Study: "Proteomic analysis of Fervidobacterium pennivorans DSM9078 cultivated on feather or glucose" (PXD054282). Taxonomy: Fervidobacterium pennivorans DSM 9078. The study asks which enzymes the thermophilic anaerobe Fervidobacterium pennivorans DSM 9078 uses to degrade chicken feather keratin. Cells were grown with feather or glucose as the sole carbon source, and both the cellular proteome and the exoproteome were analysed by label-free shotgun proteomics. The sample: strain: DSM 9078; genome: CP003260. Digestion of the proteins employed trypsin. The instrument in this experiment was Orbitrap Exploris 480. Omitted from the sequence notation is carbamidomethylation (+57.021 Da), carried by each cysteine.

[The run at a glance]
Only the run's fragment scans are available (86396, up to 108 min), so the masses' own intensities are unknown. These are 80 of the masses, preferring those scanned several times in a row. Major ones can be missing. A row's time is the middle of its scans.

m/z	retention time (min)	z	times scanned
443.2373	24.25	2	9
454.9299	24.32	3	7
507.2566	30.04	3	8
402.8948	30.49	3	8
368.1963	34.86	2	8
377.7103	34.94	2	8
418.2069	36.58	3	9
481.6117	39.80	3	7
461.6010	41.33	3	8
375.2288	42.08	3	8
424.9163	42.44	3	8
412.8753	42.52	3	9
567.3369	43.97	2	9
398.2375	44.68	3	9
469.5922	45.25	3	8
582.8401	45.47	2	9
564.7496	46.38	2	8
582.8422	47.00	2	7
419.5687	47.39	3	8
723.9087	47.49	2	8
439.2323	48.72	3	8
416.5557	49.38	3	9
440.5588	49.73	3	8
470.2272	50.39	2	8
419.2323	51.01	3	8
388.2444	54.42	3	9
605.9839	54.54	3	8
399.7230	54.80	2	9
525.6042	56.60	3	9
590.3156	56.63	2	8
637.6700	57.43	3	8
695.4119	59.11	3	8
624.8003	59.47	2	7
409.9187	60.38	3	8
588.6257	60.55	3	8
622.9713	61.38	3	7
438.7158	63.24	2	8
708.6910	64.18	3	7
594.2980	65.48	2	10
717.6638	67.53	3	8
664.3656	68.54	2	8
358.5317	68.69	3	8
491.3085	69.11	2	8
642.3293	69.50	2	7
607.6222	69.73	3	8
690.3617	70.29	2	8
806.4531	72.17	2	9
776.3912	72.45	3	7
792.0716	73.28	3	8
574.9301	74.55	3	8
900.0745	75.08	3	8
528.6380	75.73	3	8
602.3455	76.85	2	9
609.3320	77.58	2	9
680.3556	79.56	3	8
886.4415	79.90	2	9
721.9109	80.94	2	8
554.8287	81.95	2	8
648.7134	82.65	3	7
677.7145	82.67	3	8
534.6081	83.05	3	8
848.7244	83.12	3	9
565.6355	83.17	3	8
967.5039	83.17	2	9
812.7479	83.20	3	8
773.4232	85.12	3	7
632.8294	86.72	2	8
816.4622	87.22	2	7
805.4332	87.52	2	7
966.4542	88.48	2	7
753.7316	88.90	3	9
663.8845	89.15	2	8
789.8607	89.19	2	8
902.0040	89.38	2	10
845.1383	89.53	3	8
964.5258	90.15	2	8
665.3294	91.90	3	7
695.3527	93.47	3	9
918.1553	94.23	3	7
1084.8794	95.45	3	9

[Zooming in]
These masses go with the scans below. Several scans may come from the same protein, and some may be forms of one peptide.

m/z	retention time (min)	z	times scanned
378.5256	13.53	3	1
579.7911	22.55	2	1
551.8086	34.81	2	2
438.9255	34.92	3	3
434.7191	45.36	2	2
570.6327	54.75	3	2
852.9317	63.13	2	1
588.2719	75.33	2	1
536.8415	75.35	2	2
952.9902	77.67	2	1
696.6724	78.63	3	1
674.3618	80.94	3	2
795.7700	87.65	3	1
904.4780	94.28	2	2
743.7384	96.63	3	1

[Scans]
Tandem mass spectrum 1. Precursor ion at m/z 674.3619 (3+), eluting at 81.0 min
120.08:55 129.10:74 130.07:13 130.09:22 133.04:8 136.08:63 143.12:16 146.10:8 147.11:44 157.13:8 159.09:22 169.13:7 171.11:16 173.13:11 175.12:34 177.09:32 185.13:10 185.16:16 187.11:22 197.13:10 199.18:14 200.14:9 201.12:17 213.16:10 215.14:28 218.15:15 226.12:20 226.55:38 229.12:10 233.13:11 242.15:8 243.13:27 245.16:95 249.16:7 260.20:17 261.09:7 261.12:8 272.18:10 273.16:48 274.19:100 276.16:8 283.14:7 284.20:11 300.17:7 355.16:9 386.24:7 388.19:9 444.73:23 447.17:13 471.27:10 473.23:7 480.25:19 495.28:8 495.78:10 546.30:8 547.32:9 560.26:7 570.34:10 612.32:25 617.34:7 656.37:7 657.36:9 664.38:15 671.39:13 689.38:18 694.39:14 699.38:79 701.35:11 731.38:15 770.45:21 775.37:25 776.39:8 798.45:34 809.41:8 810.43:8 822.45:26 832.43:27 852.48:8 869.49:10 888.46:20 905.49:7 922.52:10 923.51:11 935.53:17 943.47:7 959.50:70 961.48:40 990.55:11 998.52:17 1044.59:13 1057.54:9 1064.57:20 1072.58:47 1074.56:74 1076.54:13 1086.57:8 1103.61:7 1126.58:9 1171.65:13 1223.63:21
Leading candidate: GRTGVVEVPQEEFFSVLK [high]
From: Phosphoesterase (MutT family) (Ferpe_1972, H9UES7)
Assigned peaks: 120.08 = imm F | 129.10 = y1-18 | 130.09 = y1-17 | 147.11 = y1 | 215.14 = y4-17^2+ | 260.20 = y2 | 471.27 = b5 | 570.34 = b6 | 612.32 = y10^2+ | 671.39 = a7 | 699.38 = b7 | 770.45 = a8 | 798.45 = b8 | 869.49 = y7 | 998.52 = y8 | 1126.58 = y9 | 1223.63 = y10

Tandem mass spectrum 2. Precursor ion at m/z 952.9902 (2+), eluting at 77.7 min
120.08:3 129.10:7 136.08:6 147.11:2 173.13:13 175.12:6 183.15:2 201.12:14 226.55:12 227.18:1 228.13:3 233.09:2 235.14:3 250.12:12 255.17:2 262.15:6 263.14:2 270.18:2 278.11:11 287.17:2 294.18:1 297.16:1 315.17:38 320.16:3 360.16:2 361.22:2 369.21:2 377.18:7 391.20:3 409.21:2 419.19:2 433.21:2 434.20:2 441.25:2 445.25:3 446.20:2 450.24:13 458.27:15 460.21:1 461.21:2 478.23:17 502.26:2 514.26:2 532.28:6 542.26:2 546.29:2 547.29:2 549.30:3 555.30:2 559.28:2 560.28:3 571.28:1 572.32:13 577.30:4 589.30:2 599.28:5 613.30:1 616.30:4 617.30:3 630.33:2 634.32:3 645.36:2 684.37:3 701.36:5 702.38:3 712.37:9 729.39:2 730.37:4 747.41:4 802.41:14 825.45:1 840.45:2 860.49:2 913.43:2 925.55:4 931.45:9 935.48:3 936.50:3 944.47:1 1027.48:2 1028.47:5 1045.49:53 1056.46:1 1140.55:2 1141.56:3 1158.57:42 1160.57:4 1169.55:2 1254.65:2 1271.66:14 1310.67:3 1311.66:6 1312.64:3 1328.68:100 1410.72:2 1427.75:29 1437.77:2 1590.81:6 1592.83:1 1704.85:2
Leading candidate: SLNYVGLINETENPVSR [high]
From: Phosphoesterase (MutT family) (Ferpe_1972, H9UES7)
Assigned peaks: 136.08 = imm Y | 173.13 = a2 | 175.12 = y1 | 201.12 = b2 | 227.18 = int(LI) | 228.13 = int(LN) | 235.14 = int(YV-28) | 250.12 = int(NY-28) | 262.15 = y2 | 263.14 = int(YV) | 270.18 = int(VGL) | 278.11 = int(NY) | 287.17 = a3 | 297.16 = b3-18 | 315.17 = b3 | 320.16 = int(YVG) | 361.22 = y3 | 377.18 = int(NYV) | 391.20 = int(LNY) | 434.20 = int(NYVG) | 441.25 = y4-17 | 450.24 = a4 | 458.27 = y4 | 461.21 = b4-17 | 478.23 = b4 | 549.30 = a5 | 559.28 = b5-18 | 571.28 = y10-17^2+ | 572.32 = y5 | 577.30 = b5 | 616.30 = b6-18 | 617.30 = b6-17 | 634.32 = b6 | 701.36 = y6 | 729.39 = b7-18 | 730.37 = b7-17 | 747.41 = b7 | 802.41 = y7 | 860.49 = b8 | 913.43 = y8-18 | 931.45 = y8 | 944.47 = prec-17^2+ | 1027.48 = y9-18 | 1028.47 = y9-17 | 1045.49 = y9 | 1158.57 = y10 | 1271.66 = y11 | 1310.67 = y12-18 | 1311.66 = y12-17 | 1328.68 = y12 | 1410.72 = y13-17 | 1427.75 = y13 | 1590.81 = y14 | 1704.85 = y15

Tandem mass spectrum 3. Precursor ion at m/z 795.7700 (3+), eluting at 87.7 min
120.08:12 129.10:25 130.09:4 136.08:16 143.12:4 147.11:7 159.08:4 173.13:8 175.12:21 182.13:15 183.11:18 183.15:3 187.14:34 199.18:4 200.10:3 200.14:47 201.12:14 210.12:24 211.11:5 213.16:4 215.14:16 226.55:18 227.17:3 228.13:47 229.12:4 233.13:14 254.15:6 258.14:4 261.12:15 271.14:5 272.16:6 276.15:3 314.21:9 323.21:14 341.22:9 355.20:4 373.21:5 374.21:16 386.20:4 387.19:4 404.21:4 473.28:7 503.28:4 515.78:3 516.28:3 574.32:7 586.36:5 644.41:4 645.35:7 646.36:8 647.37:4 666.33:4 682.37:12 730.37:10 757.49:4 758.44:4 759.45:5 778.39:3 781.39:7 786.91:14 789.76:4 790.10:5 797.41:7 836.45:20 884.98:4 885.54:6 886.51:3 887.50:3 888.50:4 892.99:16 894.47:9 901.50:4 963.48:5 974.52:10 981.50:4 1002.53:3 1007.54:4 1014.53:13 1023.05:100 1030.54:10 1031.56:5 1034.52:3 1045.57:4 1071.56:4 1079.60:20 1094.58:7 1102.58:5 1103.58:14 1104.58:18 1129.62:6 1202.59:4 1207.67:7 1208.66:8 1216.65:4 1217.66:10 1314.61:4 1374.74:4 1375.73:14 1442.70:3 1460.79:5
Leading candidate: QVIPYIVLKEGDEYIFFRR [high]
From: Phosphoesterase (MutT family) (Ferpe_1972, H9UES7)
Assigned peaks: 120.08 = imm F | 136.08 = imm Y | 175.12 = y1 | 200.14 = a2 | 210.12 = b2-18 | 211.11 = b2-17 | 213.16 = int(VI) | 228.13 = b2 | 233.13 = int(PY-28) | 258.14 = int(KE) | 261.12 = int(PY) | 323.21 = b3-18 | 341.22 = b3 | 374.21 = int(IPY) | 473.28 = int(VIPY) | 515.78 = y7^2+ | 516.28 = y7^2+ 13C | 586.36 = int(PYIVL) | 666.33 = y10^2+ | 682.37 = y16^3+ | 730.37 = y11^2+ | 778.39 = y12-17^2+ | 786.91 = y12^2+ | 789.76 = prec-18^3+ | 790.10 = prec-17^3+ | 836.45 = y13^2+ | 892.99 = y14^2+ | 901.50 = y6 | 974.52 = y15^2+ | 1014.53 = y16-17^2+ | 1023.05 = y16^2+ | 1030.54 = y7 | 1079.60 = y17^2+ | 1202.59 = y9 | 1314.61 = y10-17 | 1442.70 = y11-17

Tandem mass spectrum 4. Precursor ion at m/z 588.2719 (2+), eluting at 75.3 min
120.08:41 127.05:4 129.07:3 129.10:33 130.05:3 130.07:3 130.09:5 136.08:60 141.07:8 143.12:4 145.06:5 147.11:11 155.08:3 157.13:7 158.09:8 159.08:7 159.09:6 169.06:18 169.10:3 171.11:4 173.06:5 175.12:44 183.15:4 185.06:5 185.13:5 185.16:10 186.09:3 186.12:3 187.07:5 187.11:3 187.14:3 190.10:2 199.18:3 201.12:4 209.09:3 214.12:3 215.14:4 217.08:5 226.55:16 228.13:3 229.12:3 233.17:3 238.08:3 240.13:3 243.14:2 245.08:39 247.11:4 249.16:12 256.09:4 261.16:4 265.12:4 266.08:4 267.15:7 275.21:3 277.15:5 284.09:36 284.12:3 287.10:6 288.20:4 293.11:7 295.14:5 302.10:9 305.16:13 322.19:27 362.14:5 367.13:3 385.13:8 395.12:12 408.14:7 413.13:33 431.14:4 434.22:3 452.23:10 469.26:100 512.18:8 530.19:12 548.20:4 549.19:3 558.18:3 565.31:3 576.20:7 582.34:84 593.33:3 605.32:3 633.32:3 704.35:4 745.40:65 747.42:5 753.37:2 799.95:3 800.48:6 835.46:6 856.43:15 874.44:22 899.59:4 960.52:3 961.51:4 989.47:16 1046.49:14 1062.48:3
Leading candidate: EGDEYIFFR [high]
From: Phosphoesterase (MutT family) (Ferpe_1972, H9UES7)
Assigned peaks: 120.08 = imm F | 136.08 = imm Y | 145.06 = int(GD-28) | 158.09 = y1-17 | 159.08 = a2 | 169.06 = b2-18 | 173.06 = int(GD) | 175.12 = y1 | 187.07 = b2 | 217.08 = int(DE-28) | 233.17 = int(IF-28) | 245.08 = int(DE) | 249.16 = int(YI-28) | 261.16 = int(IF) | 265.12 = int(EY-28) | 267.15 = int(FF-28) | 277.15 = int(YI) | 284.09 = b3-18 | 293.11 = int(EY) | 295.14 = int(FF) | 302.10 = b3 | 305.16 = y2-17 | 322.19 = y2 | 408.14 = int(DEY) | 413.13 = b4-18 | 431.14 = b4 | 452.23 = y3-17 | 469.26 = y3 | 565.31 = y4-17 | 576.20 = b5-18 | 582.34 = y4 | 745.40 = y5 | 856.43 = y6-18 | 874.44 = y6 | 989.47 = y7 | 1046.49 = y8

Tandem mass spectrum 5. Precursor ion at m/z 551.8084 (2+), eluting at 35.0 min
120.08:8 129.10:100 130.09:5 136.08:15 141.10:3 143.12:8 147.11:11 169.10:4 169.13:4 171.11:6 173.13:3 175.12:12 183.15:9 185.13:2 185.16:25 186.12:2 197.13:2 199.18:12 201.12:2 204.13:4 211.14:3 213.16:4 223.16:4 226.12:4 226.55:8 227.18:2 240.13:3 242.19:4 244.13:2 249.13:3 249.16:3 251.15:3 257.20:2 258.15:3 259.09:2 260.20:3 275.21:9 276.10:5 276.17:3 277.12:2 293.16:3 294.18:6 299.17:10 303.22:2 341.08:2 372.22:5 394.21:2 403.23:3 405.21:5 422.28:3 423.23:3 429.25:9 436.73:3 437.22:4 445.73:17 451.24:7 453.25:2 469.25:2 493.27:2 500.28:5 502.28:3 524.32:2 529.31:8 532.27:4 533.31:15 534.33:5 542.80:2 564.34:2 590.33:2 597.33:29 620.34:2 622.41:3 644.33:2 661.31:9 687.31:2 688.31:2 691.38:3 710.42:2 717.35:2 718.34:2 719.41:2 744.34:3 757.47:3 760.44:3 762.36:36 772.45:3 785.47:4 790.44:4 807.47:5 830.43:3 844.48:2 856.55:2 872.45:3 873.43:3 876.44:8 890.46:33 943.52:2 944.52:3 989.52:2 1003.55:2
Leading candidate: VIKTEEVER [high]
From: Phosphoesterase (MutT family) (Ferpe_1972, H9UES7)
Assigned peaks: 175.12 = y1 | 185.16 = a2 | 213.16 = b2 | 403.23 = y3 | 436.73 = y7-18^2+ | 437.22 = y7-17^2+ | 445.73 = y7^2+ | 493.27 = y8-18^2+ | 502.28 = y8^2+ | 532.27 = y4 | 542.80 = prec-18^2+ | 661.31 = y5 | 762.36 = y6 | 872.45 = y7-18 | 873.43 = y7-17 | 890.46 = y7 | 1003.55 = y8

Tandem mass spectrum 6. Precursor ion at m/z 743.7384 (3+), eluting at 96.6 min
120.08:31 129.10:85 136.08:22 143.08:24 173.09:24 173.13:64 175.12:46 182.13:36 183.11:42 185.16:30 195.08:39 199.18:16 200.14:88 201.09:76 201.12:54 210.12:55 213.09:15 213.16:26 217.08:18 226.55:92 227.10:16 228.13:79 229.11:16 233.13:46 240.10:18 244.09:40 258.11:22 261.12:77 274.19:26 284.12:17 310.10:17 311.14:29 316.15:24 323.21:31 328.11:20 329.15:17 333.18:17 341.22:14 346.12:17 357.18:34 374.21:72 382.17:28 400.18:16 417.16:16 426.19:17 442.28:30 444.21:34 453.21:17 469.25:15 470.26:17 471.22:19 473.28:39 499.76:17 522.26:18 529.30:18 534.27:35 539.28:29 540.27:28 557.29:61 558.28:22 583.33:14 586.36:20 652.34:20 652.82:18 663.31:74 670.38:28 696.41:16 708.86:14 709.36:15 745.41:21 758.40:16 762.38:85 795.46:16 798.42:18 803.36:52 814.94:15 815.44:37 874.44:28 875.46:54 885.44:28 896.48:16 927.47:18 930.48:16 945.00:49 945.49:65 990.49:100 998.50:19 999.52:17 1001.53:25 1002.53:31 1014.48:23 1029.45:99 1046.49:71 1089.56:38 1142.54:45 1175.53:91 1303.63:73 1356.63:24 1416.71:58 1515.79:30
Compared with scan 3, the neutral mass is about 156.09 Da lighter. Shared peaks include scan 3's b2, b3 and y1. Shifted by that mass, divided by the ion's charge: scan 3's y6 to 745.41 (y5 here), y7 to 874.44 (y6 here), y9 to 1046.49 (y8 here), y12^2+ to 708.86 (y11^2+ here), y13^2+ to 758.40 (y12^2+ here).
Leading candidate: QVIPYIVLKEGDEYIFFR [high]
From: Phosphoesterase (MutT family) (Ferpe_1972, H9UES7)
Assigned peaks: 120.08 = imm F | 136.08 = imm Y | 175.12 = y1 | 200.14 = a2 | 210.12 = b2-18 | 228.13 = b2 | 323.21 = b3-18 | 341.22 = b3 | 374.21 = int(IPY) | 469.25 = y3 | 473.28 = int(VIPY) | 586.36 = int(PYIVL) | 696.41 = b6-18 | 708.86 = y11^2+ | 709.36 = y11^2+ 13C | 745.41 = y5 | 758.40 = y12^2+ | 814.94 = y13^2+ | 815.44 = b14-18^2+ | 874.44 = y6 | 945.00 = y15^2+ | 945.49 = y15^2+ 13C | 1046.49 = y8 | 1175.53 = y9 | 1303.63 = y10 | 1416.71 = y11 | 1515.79 = y12

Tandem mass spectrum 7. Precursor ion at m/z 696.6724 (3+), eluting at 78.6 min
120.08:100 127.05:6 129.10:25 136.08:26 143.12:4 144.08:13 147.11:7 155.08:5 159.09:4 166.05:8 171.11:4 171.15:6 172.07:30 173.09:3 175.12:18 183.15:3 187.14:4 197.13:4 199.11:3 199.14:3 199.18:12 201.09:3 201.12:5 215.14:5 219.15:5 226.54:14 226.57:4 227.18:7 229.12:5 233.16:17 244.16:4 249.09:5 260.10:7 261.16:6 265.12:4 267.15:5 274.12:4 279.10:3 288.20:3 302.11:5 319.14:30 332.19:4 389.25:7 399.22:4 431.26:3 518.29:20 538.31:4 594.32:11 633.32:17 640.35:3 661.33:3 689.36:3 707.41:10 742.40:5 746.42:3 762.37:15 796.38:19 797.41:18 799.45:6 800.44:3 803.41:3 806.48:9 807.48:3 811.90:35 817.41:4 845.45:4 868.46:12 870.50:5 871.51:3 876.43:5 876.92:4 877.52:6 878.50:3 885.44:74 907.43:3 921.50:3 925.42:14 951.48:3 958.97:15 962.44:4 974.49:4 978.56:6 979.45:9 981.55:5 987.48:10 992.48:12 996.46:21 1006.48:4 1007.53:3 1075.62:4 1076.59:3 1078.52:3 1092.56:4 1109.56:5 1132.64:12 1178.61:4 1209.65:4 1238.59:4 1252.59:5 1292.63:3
Leading candidate: NGFFVEREIAEYDETIR [high]
From: Phosphoesterase (MutT family) (Ferpe_1972, H9UES7)
Assigned peaks: 120.08 = imm F | 136.08 = imm Y | 144.08 = a2 | 172.07 = b2 | 173.09 = int(AE-28) | 175.12 = y1 | 187.14 = int(TI-28) | 197.13 = int(TI-18) | 201.09 = int(AE) | 201.12 = int(VE-28) | 215.14 = int(TI) | 229.12 = int(VE) | 279.10 = int(YD) | 288.20 = y2 | 302.11 = b3-17 | 319.14 = b3 | 389.25 = y3 | 518.29 = y4 | 633.32 = y5 | 762.37 = y12^2+ | 796.38 = y6 | 811.90 = y13^2+ | 876.43 = y14-18^2+ | 876.92 = y14-17^2+ | 885.44 = y14^2+ | 925.42 = y7 | 958.97 = y15^2+ | 962.44 = b8-17 | 987.48 = y16^2+ | 996.46 = y8 | 1238.59 = y10 | 1292.63 = b11

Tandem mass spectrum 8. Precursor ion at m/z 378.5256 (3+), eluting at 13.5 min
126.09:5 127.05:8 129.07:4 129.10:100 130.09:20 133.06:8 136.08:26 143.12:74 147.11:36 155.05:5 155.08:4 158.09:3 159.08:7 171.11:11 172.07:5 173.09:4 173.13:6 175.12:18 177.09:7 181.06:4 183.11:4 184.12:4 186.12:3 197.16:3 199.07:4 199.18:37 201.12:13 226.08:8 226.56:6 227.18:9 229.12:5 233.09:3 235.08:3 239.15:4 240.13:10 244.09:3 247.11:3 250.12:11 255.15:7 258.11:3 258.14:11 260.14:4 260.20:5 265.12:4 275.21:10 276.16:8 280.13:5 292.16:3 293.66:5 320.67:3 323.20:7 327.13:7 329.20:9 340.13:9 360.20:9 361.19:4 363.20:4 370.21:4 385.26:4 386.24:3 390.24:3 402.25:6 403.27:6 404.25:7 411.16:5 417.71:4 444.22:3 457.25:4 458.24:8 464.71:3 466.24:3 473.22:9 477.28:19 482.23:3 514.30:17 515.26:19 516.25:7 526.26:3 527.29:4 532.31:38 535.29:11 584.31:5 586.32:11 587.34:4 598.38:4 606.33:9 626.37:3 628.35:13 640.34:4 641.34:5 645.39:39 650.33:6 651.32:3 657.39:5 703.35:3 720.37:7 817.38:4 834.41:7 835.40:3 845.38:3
Leading candidate: AVENNAMKEK [high]
From: Phosphoesterase (MutT family) (Ferpe_1972, H9UES7)
Assigned peaks: 129.10 = y1-18 | 130.09 = y1-17 | 143.12 = a2 | 147.11 = y1 | 171.11 = b2 | 258.14 = y2-18 | 276.16 = y2 | 386.24 = y3-18 | 404.25 = y3 | 417.71 = y7^2+ | 473.22 = y8-18^2+ | 482.23 = y8^2+ | 535.29 = y4 | 606.33 = y5 | 703.35 = y6-17 | 720.37 = y6 | 817.38 = y7-17 | 834.41 = y7

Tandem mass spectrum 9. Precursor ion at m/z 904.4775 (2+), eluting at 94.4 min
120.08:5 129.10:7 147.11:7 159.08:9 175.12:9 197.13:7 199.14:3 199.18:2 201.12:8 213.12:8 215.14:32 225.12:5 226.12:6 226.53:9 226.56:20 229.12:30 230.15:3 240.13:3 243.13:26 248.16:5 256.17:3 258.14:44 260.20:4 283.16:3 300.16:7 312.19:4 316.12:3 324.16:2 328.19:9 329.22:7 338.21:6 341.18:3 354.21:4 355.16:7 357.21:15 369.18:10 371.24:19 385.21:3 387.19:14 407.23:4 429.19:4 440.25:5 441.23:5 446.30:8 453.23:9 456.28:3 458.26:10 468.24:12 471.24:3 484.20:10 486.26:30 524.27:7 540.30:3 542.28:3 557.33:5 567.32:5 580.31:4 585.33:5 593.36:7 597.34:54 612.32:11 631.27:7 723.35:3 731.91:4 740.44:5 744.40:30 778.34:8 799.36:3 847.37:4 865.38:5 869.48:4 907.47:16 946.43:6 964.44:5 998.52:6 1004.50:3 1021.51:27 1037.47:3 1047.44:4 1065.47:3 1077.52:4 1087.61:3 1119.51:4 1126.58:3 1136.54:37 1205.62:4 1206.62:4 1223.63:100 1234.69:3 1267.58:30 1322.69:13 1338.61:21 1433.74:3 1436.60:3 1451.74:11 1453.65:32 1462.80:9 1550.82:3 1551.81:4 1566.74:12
Against scan 1, the neutral mass is about 213.12 Da lighter. The peaks in common include that scan's y1, y2, y7, y8, y9, y10 and y10^2+. Shifted by that mass: scan 1's b5 to 258.14 (b3 here), b6 to 357.21 (b4 here), b7 to 486.26 (b5 here), b8 to 585.33 (b6 here).
Leading candidate: TGVVEVPQEEFFSVLK [high]
From: Phosphoesterase (MutT family) (Ferpe_1972, H9UES7)
Assigned peaks: 120.08 = imm F | 129.10 = y1-18 | 147.11 = y1 | 159.08 = b2 | 230.15 = a3 | 240.13 = b3-18 | 256.17 = int(GVV) | 258.14 = b3 | 260.20 = y2 | 328.19 = int(VVE) | 329.22 = a4 | 357.21 = b4 | 385.21 = int(GVVE) | 446.30 = y4 | 458.26 = a5 | 468.24 = b5-18 | 484.20 = int(PQEE) | 486.26 = b5 | 557.33 = a6 | 567.32 = b6-18 | 585.33 = b6 | 593.36 = y5 | 612.32 = y10^2+ | 631.27 = int(PQEEF) | 740.44 = y6 | 778.34 = int(PQEEFF) | 869.48 = y7 | 998.52 = y8 | 1126.58 = y9 | 1205.62 = y10-18 | 1206.62 = y10-18 13C | 1223.63 = y10 | 1322.69 = y11 | 1433.74 = y12-18 | 1451.74 = y12 | 1550.82 = y13 | 1551.81 = y13 13C

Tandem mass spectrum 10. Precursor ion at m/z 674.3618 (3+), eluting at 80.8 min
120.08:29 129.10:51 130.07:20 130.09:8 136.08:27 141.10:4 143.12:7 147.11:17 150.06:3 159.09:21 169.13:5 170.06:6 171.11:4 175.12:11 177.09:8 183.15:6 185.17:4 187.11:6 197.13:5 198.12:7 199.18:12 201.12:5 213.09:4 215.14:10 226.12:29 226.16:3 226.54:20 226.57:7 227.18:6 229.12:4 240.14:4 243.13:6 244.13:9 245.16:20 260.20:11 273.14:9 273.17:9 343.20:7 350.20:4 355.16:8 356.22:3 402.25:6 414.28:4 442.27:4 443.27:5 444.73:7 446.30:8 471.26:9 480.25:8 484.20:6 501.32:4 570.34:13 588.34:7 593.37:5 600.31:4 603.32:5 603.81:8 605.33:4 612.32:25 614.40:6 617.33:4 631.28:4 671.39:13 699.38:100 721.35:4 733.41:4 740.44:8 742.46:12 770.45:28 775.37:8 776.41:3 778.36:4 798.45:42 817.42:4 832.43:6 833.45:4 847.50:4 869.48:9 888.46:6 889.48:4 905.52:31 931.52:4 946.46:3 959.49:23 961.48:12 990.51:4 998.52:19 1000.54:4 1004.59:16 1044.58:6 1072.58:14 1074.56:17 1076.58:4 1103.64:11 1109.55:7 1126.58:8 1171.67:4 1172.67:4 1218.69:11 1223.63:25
The same precursor as scan 1 and at about the same time. Recurring here: scan 1's b8, y1, y2, y7, y8, y9, y10 and y10^2+.
Leading candidate: GRTGVVEVPQEEFFSVLK [high]
From: Phosphoesterase (MutT family) (Ferpe_1972, H9UES7)
Assigned peaks: 120.08 = imm F | 129.10 = y1-18 | 130.09 = y1-17 | 147.11 = y1 | 215.14 = y4-17^2+ | 260.20 = y2 | 350.20 = b7^2+ | 355.16 = int(PQE) | 443.27 = a5 | 446.30 = y4 | 471.26 = b5 | 484.20 = int(PQEE) | 570.34 = b6 | 593.37 = y5 | 603.32 = y10-18^2+ | 603.81 = y10-17^2+ | 612.32 = y10^2+ | 671.39 = a7 | 699.38 = b7 | 740.44 = y6 | 770.45 = a8 | 798.45 = b8 | 869.48 = y7 | 998.52 = y8 | 1109.55 = y9-17 | 1126.58 = y9 | 1223.63 = y10

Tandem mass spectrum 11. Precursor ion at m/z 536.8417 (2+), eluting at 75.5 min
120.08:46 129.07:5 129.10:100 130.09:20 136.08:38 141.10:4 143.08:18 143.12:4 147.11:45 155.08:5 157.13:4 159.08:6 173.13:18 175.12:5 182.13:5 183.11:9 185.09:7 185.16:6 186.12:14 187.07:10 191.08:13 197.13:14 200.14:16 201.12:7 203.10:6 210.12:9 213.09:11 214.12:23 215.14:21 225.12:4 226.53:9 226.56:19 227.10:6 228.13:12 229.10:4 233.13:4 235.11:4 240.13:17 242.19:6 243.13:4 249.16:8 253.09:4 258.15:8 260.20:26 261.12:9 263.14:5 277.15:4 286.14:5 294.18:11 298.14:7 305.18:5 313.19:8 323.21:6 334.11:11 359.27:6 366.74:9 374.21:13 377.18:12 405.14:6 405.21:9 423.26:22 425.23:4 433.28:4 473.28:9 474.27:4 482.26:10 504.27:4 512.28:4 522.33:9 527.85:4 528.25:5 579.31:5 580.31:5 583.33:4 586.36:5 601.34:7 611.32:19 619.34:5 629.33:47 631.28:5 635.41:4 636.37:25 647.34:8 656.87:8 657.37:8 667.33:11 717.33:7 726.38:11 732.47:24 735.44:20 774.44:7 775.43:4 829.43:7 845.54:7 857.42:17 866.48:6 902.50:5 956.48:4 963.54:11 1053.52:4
Relative to scan 6, this peptide measures about 1156.52 Da lighter. Shared peaks include that scan's b2. Shifted by that mass, divided by the ion's charge: that scan's y12 to 359.27 (y3 here), y15^2+ to 366.74 (y6^2+ here).
Leading candidate: QVIPYIVLK [high]
From: Phosphoesterase (MutT family) (Ferpe_1972, H9UES7)
Assigned peaks: 129.10 = y1-18 | 130.09 = y1-17 | 136.08 = imm Y | 147.11 = y1 | 200.14 = a2 | 210.12 = b2-18 | 228.13 = b2 | 242.19 = y2-18 | 260.20 = y2 | 323.21 = b3-18 | 359.27 = y3 | 366.74 = y6^2+ | 374.21 = int(IPY) | 473.28 = int(VIPY) | 583.33 = b5-18 | 586.36 = int(PYIVL) | 601.34 = b5 | 635.41 = y5 | 732.47 = y6
Likely also present: ELEKFPMVNVYLK/3 at m/z 537.29, with 243.13 = b2 | 423.26 = y3 | 522.33 = y4 | 636.37 = y5 | 647.34 = b5 | 735.44 = y6 | 866.48 = y7 | 963.54 = y8

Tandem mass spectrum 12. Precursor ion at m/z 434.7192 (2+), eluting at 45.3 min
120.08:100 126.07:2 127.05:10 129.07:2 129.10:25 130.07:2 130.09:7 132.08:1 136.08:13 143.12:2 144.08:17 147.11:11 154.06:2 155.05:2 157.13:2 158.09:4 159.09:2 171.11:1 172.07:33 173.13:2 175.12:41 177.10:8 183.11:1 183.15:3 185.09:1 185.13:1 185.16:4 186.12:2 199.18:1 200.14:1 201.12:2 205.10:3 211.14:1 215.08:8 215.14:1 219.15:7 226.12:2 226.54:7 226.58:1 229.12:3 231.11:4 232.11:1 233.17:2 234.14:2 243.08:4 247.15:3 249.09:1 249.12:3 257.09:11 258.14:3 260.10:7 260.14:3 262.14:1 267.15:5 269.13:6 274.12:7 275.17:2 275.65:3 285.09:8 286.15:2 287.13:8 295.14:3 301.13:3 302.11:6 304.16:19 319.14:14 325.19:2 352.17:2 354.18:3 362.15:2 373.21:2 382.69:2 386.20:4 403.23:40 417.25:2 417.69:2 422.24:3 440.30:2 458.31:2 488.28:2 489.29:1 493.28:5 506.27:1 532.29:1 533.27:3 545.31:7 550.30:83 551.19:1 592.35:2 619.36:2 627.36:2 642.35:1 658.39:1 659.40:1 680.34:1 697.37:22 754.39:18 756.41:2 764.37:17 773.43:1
Relative to scan 7, this peptide measures about 1219.57 Da lighter. Recurring here: that scan's b2, b3 and y1. Moved by the same mass, divided by the ion's charge: scan 7's y14^2+ to 275.65 (y4^2+ here).
Leading candidate: NGFFVER [high]
From: Phosphoesterase (MutT family) (Ferpe_1972, H9UES7)
Assigned peaks: 120.08 = imm F | 144.08 = a2 | 154.06 = b2-18 | 155.05 = b2-17 | 158.09 = y1-17 | 172.07 = b2 | 175.12 = y1 | 177.10 = int(GF-28) | 201.12 = int(VE-28) | 205.10 = int(GF) | 219.15 = int(FV-28) | 229.12 = int(VE) | 247.15 = int(FV) | 267.15 = int(FF-28) | 275.65 = y4^2+ | 286.15 = y2-18 | 287.13 = y2-17 | 295.14 = int(FF) | 301.13 = b3-18 | 302.11 = b3-17 | 304.16 = y2 | 319.14 = b3 | 352.17 = int(GFF) | 386.20 = y3-17 | 403.23 = y3 | 532.29 = y4-18 | 533.27 = y4-17 | 550.30 = y4 | 680.34 = y5-17 | 697.37 = y5 | 754.39 = y6

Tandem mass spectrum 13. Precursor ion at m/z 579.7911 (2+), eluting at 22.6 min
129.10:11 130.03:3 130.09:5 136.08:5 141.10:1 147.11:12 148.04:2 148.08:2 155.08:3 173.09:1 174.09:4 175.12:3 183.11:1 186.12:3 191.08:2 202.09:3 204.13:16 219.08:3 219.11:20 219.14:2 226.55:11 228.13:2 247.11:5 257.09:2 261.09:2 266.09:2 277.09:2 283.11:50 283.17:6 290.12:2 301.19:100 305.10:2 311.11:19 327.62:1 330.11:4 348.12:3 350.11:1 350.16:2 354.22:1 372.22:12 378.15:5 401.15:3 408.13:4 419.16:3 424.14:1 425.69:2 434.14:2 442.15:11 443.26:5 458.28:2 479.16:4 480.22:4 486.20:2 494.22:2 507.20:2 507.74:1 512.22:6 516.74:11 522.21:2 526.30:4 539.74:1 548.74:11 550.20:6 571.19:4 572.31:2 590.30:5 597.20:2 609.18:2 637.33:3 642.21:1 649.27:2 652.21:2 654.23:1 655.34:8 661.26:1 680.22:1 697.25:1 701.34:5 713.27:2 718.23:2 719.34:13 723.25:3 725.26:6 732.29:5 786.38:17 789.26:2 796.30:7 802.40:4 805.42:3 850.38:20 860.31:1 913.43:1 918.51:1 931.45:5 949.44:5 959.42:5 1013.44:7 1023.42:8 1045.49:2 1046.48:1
Relative to scan 2, this peptide measures about 746.40 Da lighter. Shared peaks include scan 2's y1, y4, y5, y7, y8 and y9.
Leading candidate: INETENPVSR [medium]
From: Phosphoesterase (MutT family) (Ferpe_1972, H9UES7), if the peptide is right
Assigned peaks: 175.12 = y1 | 228.13 = b2 | 458.28 = y4 | 572.31 = y5 | 802.40 = y7 | 913.43 = y8-18 | 931.45 = y8 | 1045.49 = y9

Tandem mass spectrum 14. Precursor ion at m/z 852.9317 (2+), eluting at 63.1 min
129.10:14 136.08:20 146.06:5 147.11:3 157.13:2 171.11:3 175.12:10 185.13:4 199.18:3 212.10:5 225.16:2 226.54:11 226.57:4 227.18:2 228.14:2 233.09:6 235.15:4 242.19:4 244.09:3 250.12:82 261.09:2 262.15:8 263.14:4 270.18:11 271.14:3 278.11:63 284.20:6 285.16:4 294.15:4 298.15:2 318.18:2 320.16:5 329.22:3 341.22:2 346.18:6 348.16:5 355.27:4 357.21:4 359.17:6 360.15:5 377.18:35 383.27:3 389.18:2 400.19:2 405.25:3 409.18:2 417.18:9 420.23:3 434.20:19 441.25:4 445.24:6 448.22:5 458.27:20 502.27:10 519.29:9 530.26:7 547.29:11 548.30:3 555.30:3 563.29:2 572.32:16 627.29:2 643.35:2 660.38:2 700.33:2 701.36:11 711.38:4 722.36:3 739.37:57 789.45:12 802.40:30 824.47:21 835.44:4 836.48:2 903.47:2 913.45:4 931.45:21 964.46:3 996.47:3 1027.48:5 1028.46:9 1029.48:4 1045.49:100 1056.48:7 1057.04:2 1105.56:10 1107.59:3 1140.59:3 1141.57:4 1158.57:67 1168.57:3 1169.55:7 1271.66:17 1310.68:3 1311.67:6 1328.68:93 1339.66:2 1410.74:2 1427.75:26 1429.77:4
Against scan 2, this peptide measures about 200.12 Da lighter. The peaks in common include scan 2's y6, y7, y8, y9, y10, y11, y12 and y13. Shifted by that mass: that scan's b4 to 278.11 (b2 here), b5 to 377.18 (b3 here), b6 to 434.20 (b4 here), b7 to 547.29 (b5 here).
Leading candidate: NYVGLINETENPVSR [high]
From: Phosphoesterase (MutT family) (Ferpe_1972, H9UES7)
Assigned peaks: 136.08 = imm Y | 171.11 = int(GL) | 175.12 = y1 | 199.18 = int(LI-28) | 212.10 = int(NP) | 227.18 = int(LI) | 228.14 = int(IN) | 244.09 = int(NE) | 250.12 = a2 | 261.09 = b2-17 | 262.15 = y2 | 270.18 = int(VGL) | 278.11 = b2 | 284.20 = int(GLI) | 320.16 = int(YVG) | 341.22 = int(LIN) | 359.17 = b3-18 | 360.15 = b3-17 | 377.18 = b3 | 417.18 = b4-17 | 434.20 = b4 | 441.25 = y4-17 | 458.27 = y4 | 519.29 = a5 | 530.26 = b5-17 | 547.29 = b5 | 572.32 = y5 | 643.35 = b6-17 | 701.36 = y6 | 802.40 = y7 | 931.45 = y8 | 1027.48 = y9-18 | 1028.46 = y9-17 | 1045.49 = y9 | 1158.57 = y10 | 1271.66 = y11 | 1328.68 = y12 | 1427.75 = y13

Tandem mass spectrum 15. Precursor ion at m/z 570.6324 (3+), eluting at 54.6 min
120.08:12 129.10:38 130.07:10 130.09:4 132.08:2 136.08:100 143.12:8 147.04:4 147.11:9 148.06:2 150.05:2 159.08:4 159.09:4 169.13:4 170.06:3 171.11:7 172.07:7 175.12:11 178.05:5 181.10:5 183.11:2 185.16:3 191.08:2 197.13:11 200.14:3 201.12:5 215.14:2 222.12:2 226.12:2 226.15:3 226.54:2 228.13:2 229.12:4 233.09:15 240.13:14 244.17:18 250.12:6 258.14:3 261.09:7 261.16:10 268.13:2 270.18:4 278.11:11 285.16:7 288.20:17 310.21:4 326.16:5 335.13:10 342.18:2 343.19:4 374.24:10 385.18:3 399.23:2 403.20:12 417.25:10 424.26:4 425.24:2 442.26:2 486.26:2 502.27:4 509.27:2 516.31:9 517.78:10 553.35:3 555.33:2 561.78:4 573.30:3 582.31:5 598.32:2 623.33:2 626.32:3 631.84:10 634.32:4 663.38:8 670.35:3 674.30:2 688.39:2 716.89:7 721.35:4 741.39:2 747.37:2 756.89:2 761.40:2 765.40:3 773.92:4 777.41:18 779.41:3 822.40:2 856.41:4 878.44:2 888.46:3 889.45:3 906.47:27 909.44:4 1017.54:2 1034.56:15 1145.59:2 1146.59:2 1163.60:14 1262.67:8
Leading candidate: YNGIVEKENFVEIR [high]
From: Phosphoesterase (MutT family) (Ferpe_1972, H9UES7)
Assigned peaks: 120.08 = imm F | 136.08 = imm Y | 143.12 = int(GI-28) | 171.11 = int(GI) | 172.07 = int(NG) | 175.12 = y1 | 201.12 = int(VE-28) | 229.12 = int(VE) | 240.13 = int(EK-18) | 250.12 = a2 | 258.14 = int(EK) | 261.09 = b2-17 | 270.18 = int(GIV) | 278.11 = b2 | 285.16 = int(NGI) | 288.20 = y2 | 335.13 = b3 | 399.23 = y3-18 | 417.25 = y3 | 486.26 = int(VEKE) | 509.27 = y8-17^2+ | 516.31 = y4 | 517.78 = y8^2+ | 573.30 = y9-18^2+ | 582.31 = y9^2+ | 623.33 = y10-17^2+ | 631.84 = y10^2+ | 663.38 = y5 | 716.89 = y12^2+ | 765.40 = y13-17^2+ | 773.92 = y13^2+ | 888.46 = y7-18 | 889.45 = y7-17 | 906.47 = y7 | 1017.54 = y8-17 | 1034.56 = y8 | 1145.59 = y9-18 | 1146.59 = y9-18 13C | 1163.60 = y9 | 1262.67 = y10

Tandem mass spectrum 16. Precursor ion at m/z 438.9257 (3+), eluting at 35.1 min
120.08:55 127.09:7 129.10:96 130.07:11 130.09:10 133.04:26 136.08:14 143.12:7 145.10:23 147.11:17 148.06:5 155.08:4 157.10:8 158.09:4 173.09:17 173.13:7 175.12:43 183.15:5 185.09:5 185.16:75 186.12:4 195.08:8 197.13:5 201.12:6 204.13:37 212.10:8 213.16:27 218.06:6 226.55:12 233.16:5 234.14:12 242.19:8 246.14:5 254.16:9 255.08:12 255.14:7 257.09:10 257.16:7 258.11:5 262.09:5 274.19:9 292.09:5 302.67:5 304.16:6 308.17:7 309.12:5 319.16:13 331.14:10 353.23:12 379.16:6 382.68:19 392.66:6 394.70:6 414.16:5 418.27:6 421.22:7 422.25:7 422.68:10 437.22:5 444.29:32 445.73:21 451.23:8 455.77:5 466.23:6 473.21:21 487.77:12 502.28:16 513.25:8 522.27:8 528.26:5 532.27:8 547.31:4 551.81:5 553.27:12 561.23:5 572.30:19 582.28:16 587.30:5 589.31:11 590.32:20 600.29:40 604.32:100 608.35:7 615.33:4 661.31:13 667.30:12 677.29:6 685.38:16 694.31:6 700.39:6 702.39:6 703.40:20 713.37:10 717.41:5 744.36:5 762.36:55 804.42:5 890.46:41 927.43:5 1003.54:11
Relative to scan 5, this peptide measures about 212.15 Da heavier. Recurring here: scan 5's y1, y4, y5, y6, y7, y7^2+, y8 and y8^2+.
Leading candidate: VLVIKTEEVER [high]
From: Phosphoesterase (MutT family) (Ferpe_1972, H9UES7)
Assigned peaks: 158.09 = y1-17 | 175.12 = y1 | 185.16 = a2 | 213.16 = b2 | 304.16 = y2 | 437.22 = y7-17^2+ | 445.73 = y7^2+ | 502.28 = y8^2+ | 532.27 = y4 | 551.81 = y9^2+ | 608.35 = y10^2+ | 661.31 = y5 | 744.36 = y6-18 | 762.36 = y6 | 890.46 = y7 | 1003.54 = y8

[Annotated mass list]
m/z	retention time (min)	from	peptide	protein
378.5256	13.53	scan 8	AVENNAMKEK	Phosphoesterase (MutT family) (H9UES7)
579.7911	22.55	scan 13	INETENPVSR (uncertain)	Phosphoesterase (MutT family) (H9UES7), if the peptide is right
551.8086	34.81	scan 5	VIKTEEVER	Phosphoesterase (MutT family) (H9UES7)
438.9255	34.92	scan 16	VLVIKTEEVER	Phosphoesterase (MutT family) (H9UES7)
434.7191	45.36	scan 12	NGFFVER	Phosphoesterase (MutT family) (H9UES7)
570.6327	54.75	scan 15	YNGIVEKENFVEIR	Phosphoesterase (MutT family) (H9UES7)
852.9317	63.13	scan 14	NYVGLINETENPVSR	Phosphoesterase (MutT family) (H9UES7)
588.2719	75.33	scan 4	EGDEYIFFR	Phosphoesterase (MutT family) (H9UES7)
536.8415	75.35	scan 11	QVIPYIVLK	Phosphoesterase (MutT family) (H9UES7)
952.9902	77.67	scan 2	SLNYVGLINETENPVSR	Phosphoesterase (MutT family) (H9UES7)
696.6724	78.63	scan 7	NGFFVEREIAEYDETIR	Phosphoesterase (MutT family) (H9UES7)
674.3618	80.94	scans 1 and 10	GRTGVVEVPQEEFFSVLK	Phosphoesterase (MutT family) (H9UES7)
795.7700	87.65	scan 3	QVIPYIVLKEGDEYIFFRR	Phosphoesterase (MutT family) (H9UES7)
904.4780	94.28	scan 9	TGVVEVPQEEFFSVLK	Phosphoesterase (MutT family) (H9UES7)
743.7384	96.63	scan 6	QVIPYIVLKEGDEYIFFR	Phosphoesterase (MutT family) (H9UES7)

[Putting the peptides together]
- Scans 1, 2, 3, 4, 5, 6, 7, 8, 9, 10, 11, 12, 14, 15 and 16: 14 peptides of Phosphoesterase (MutT family) (Ferpe_1972, H9UES7). These scans cover residues 3-23, 27-80, 131-147 and 160-173 of its 200 residues. Scan 13 may belong here too.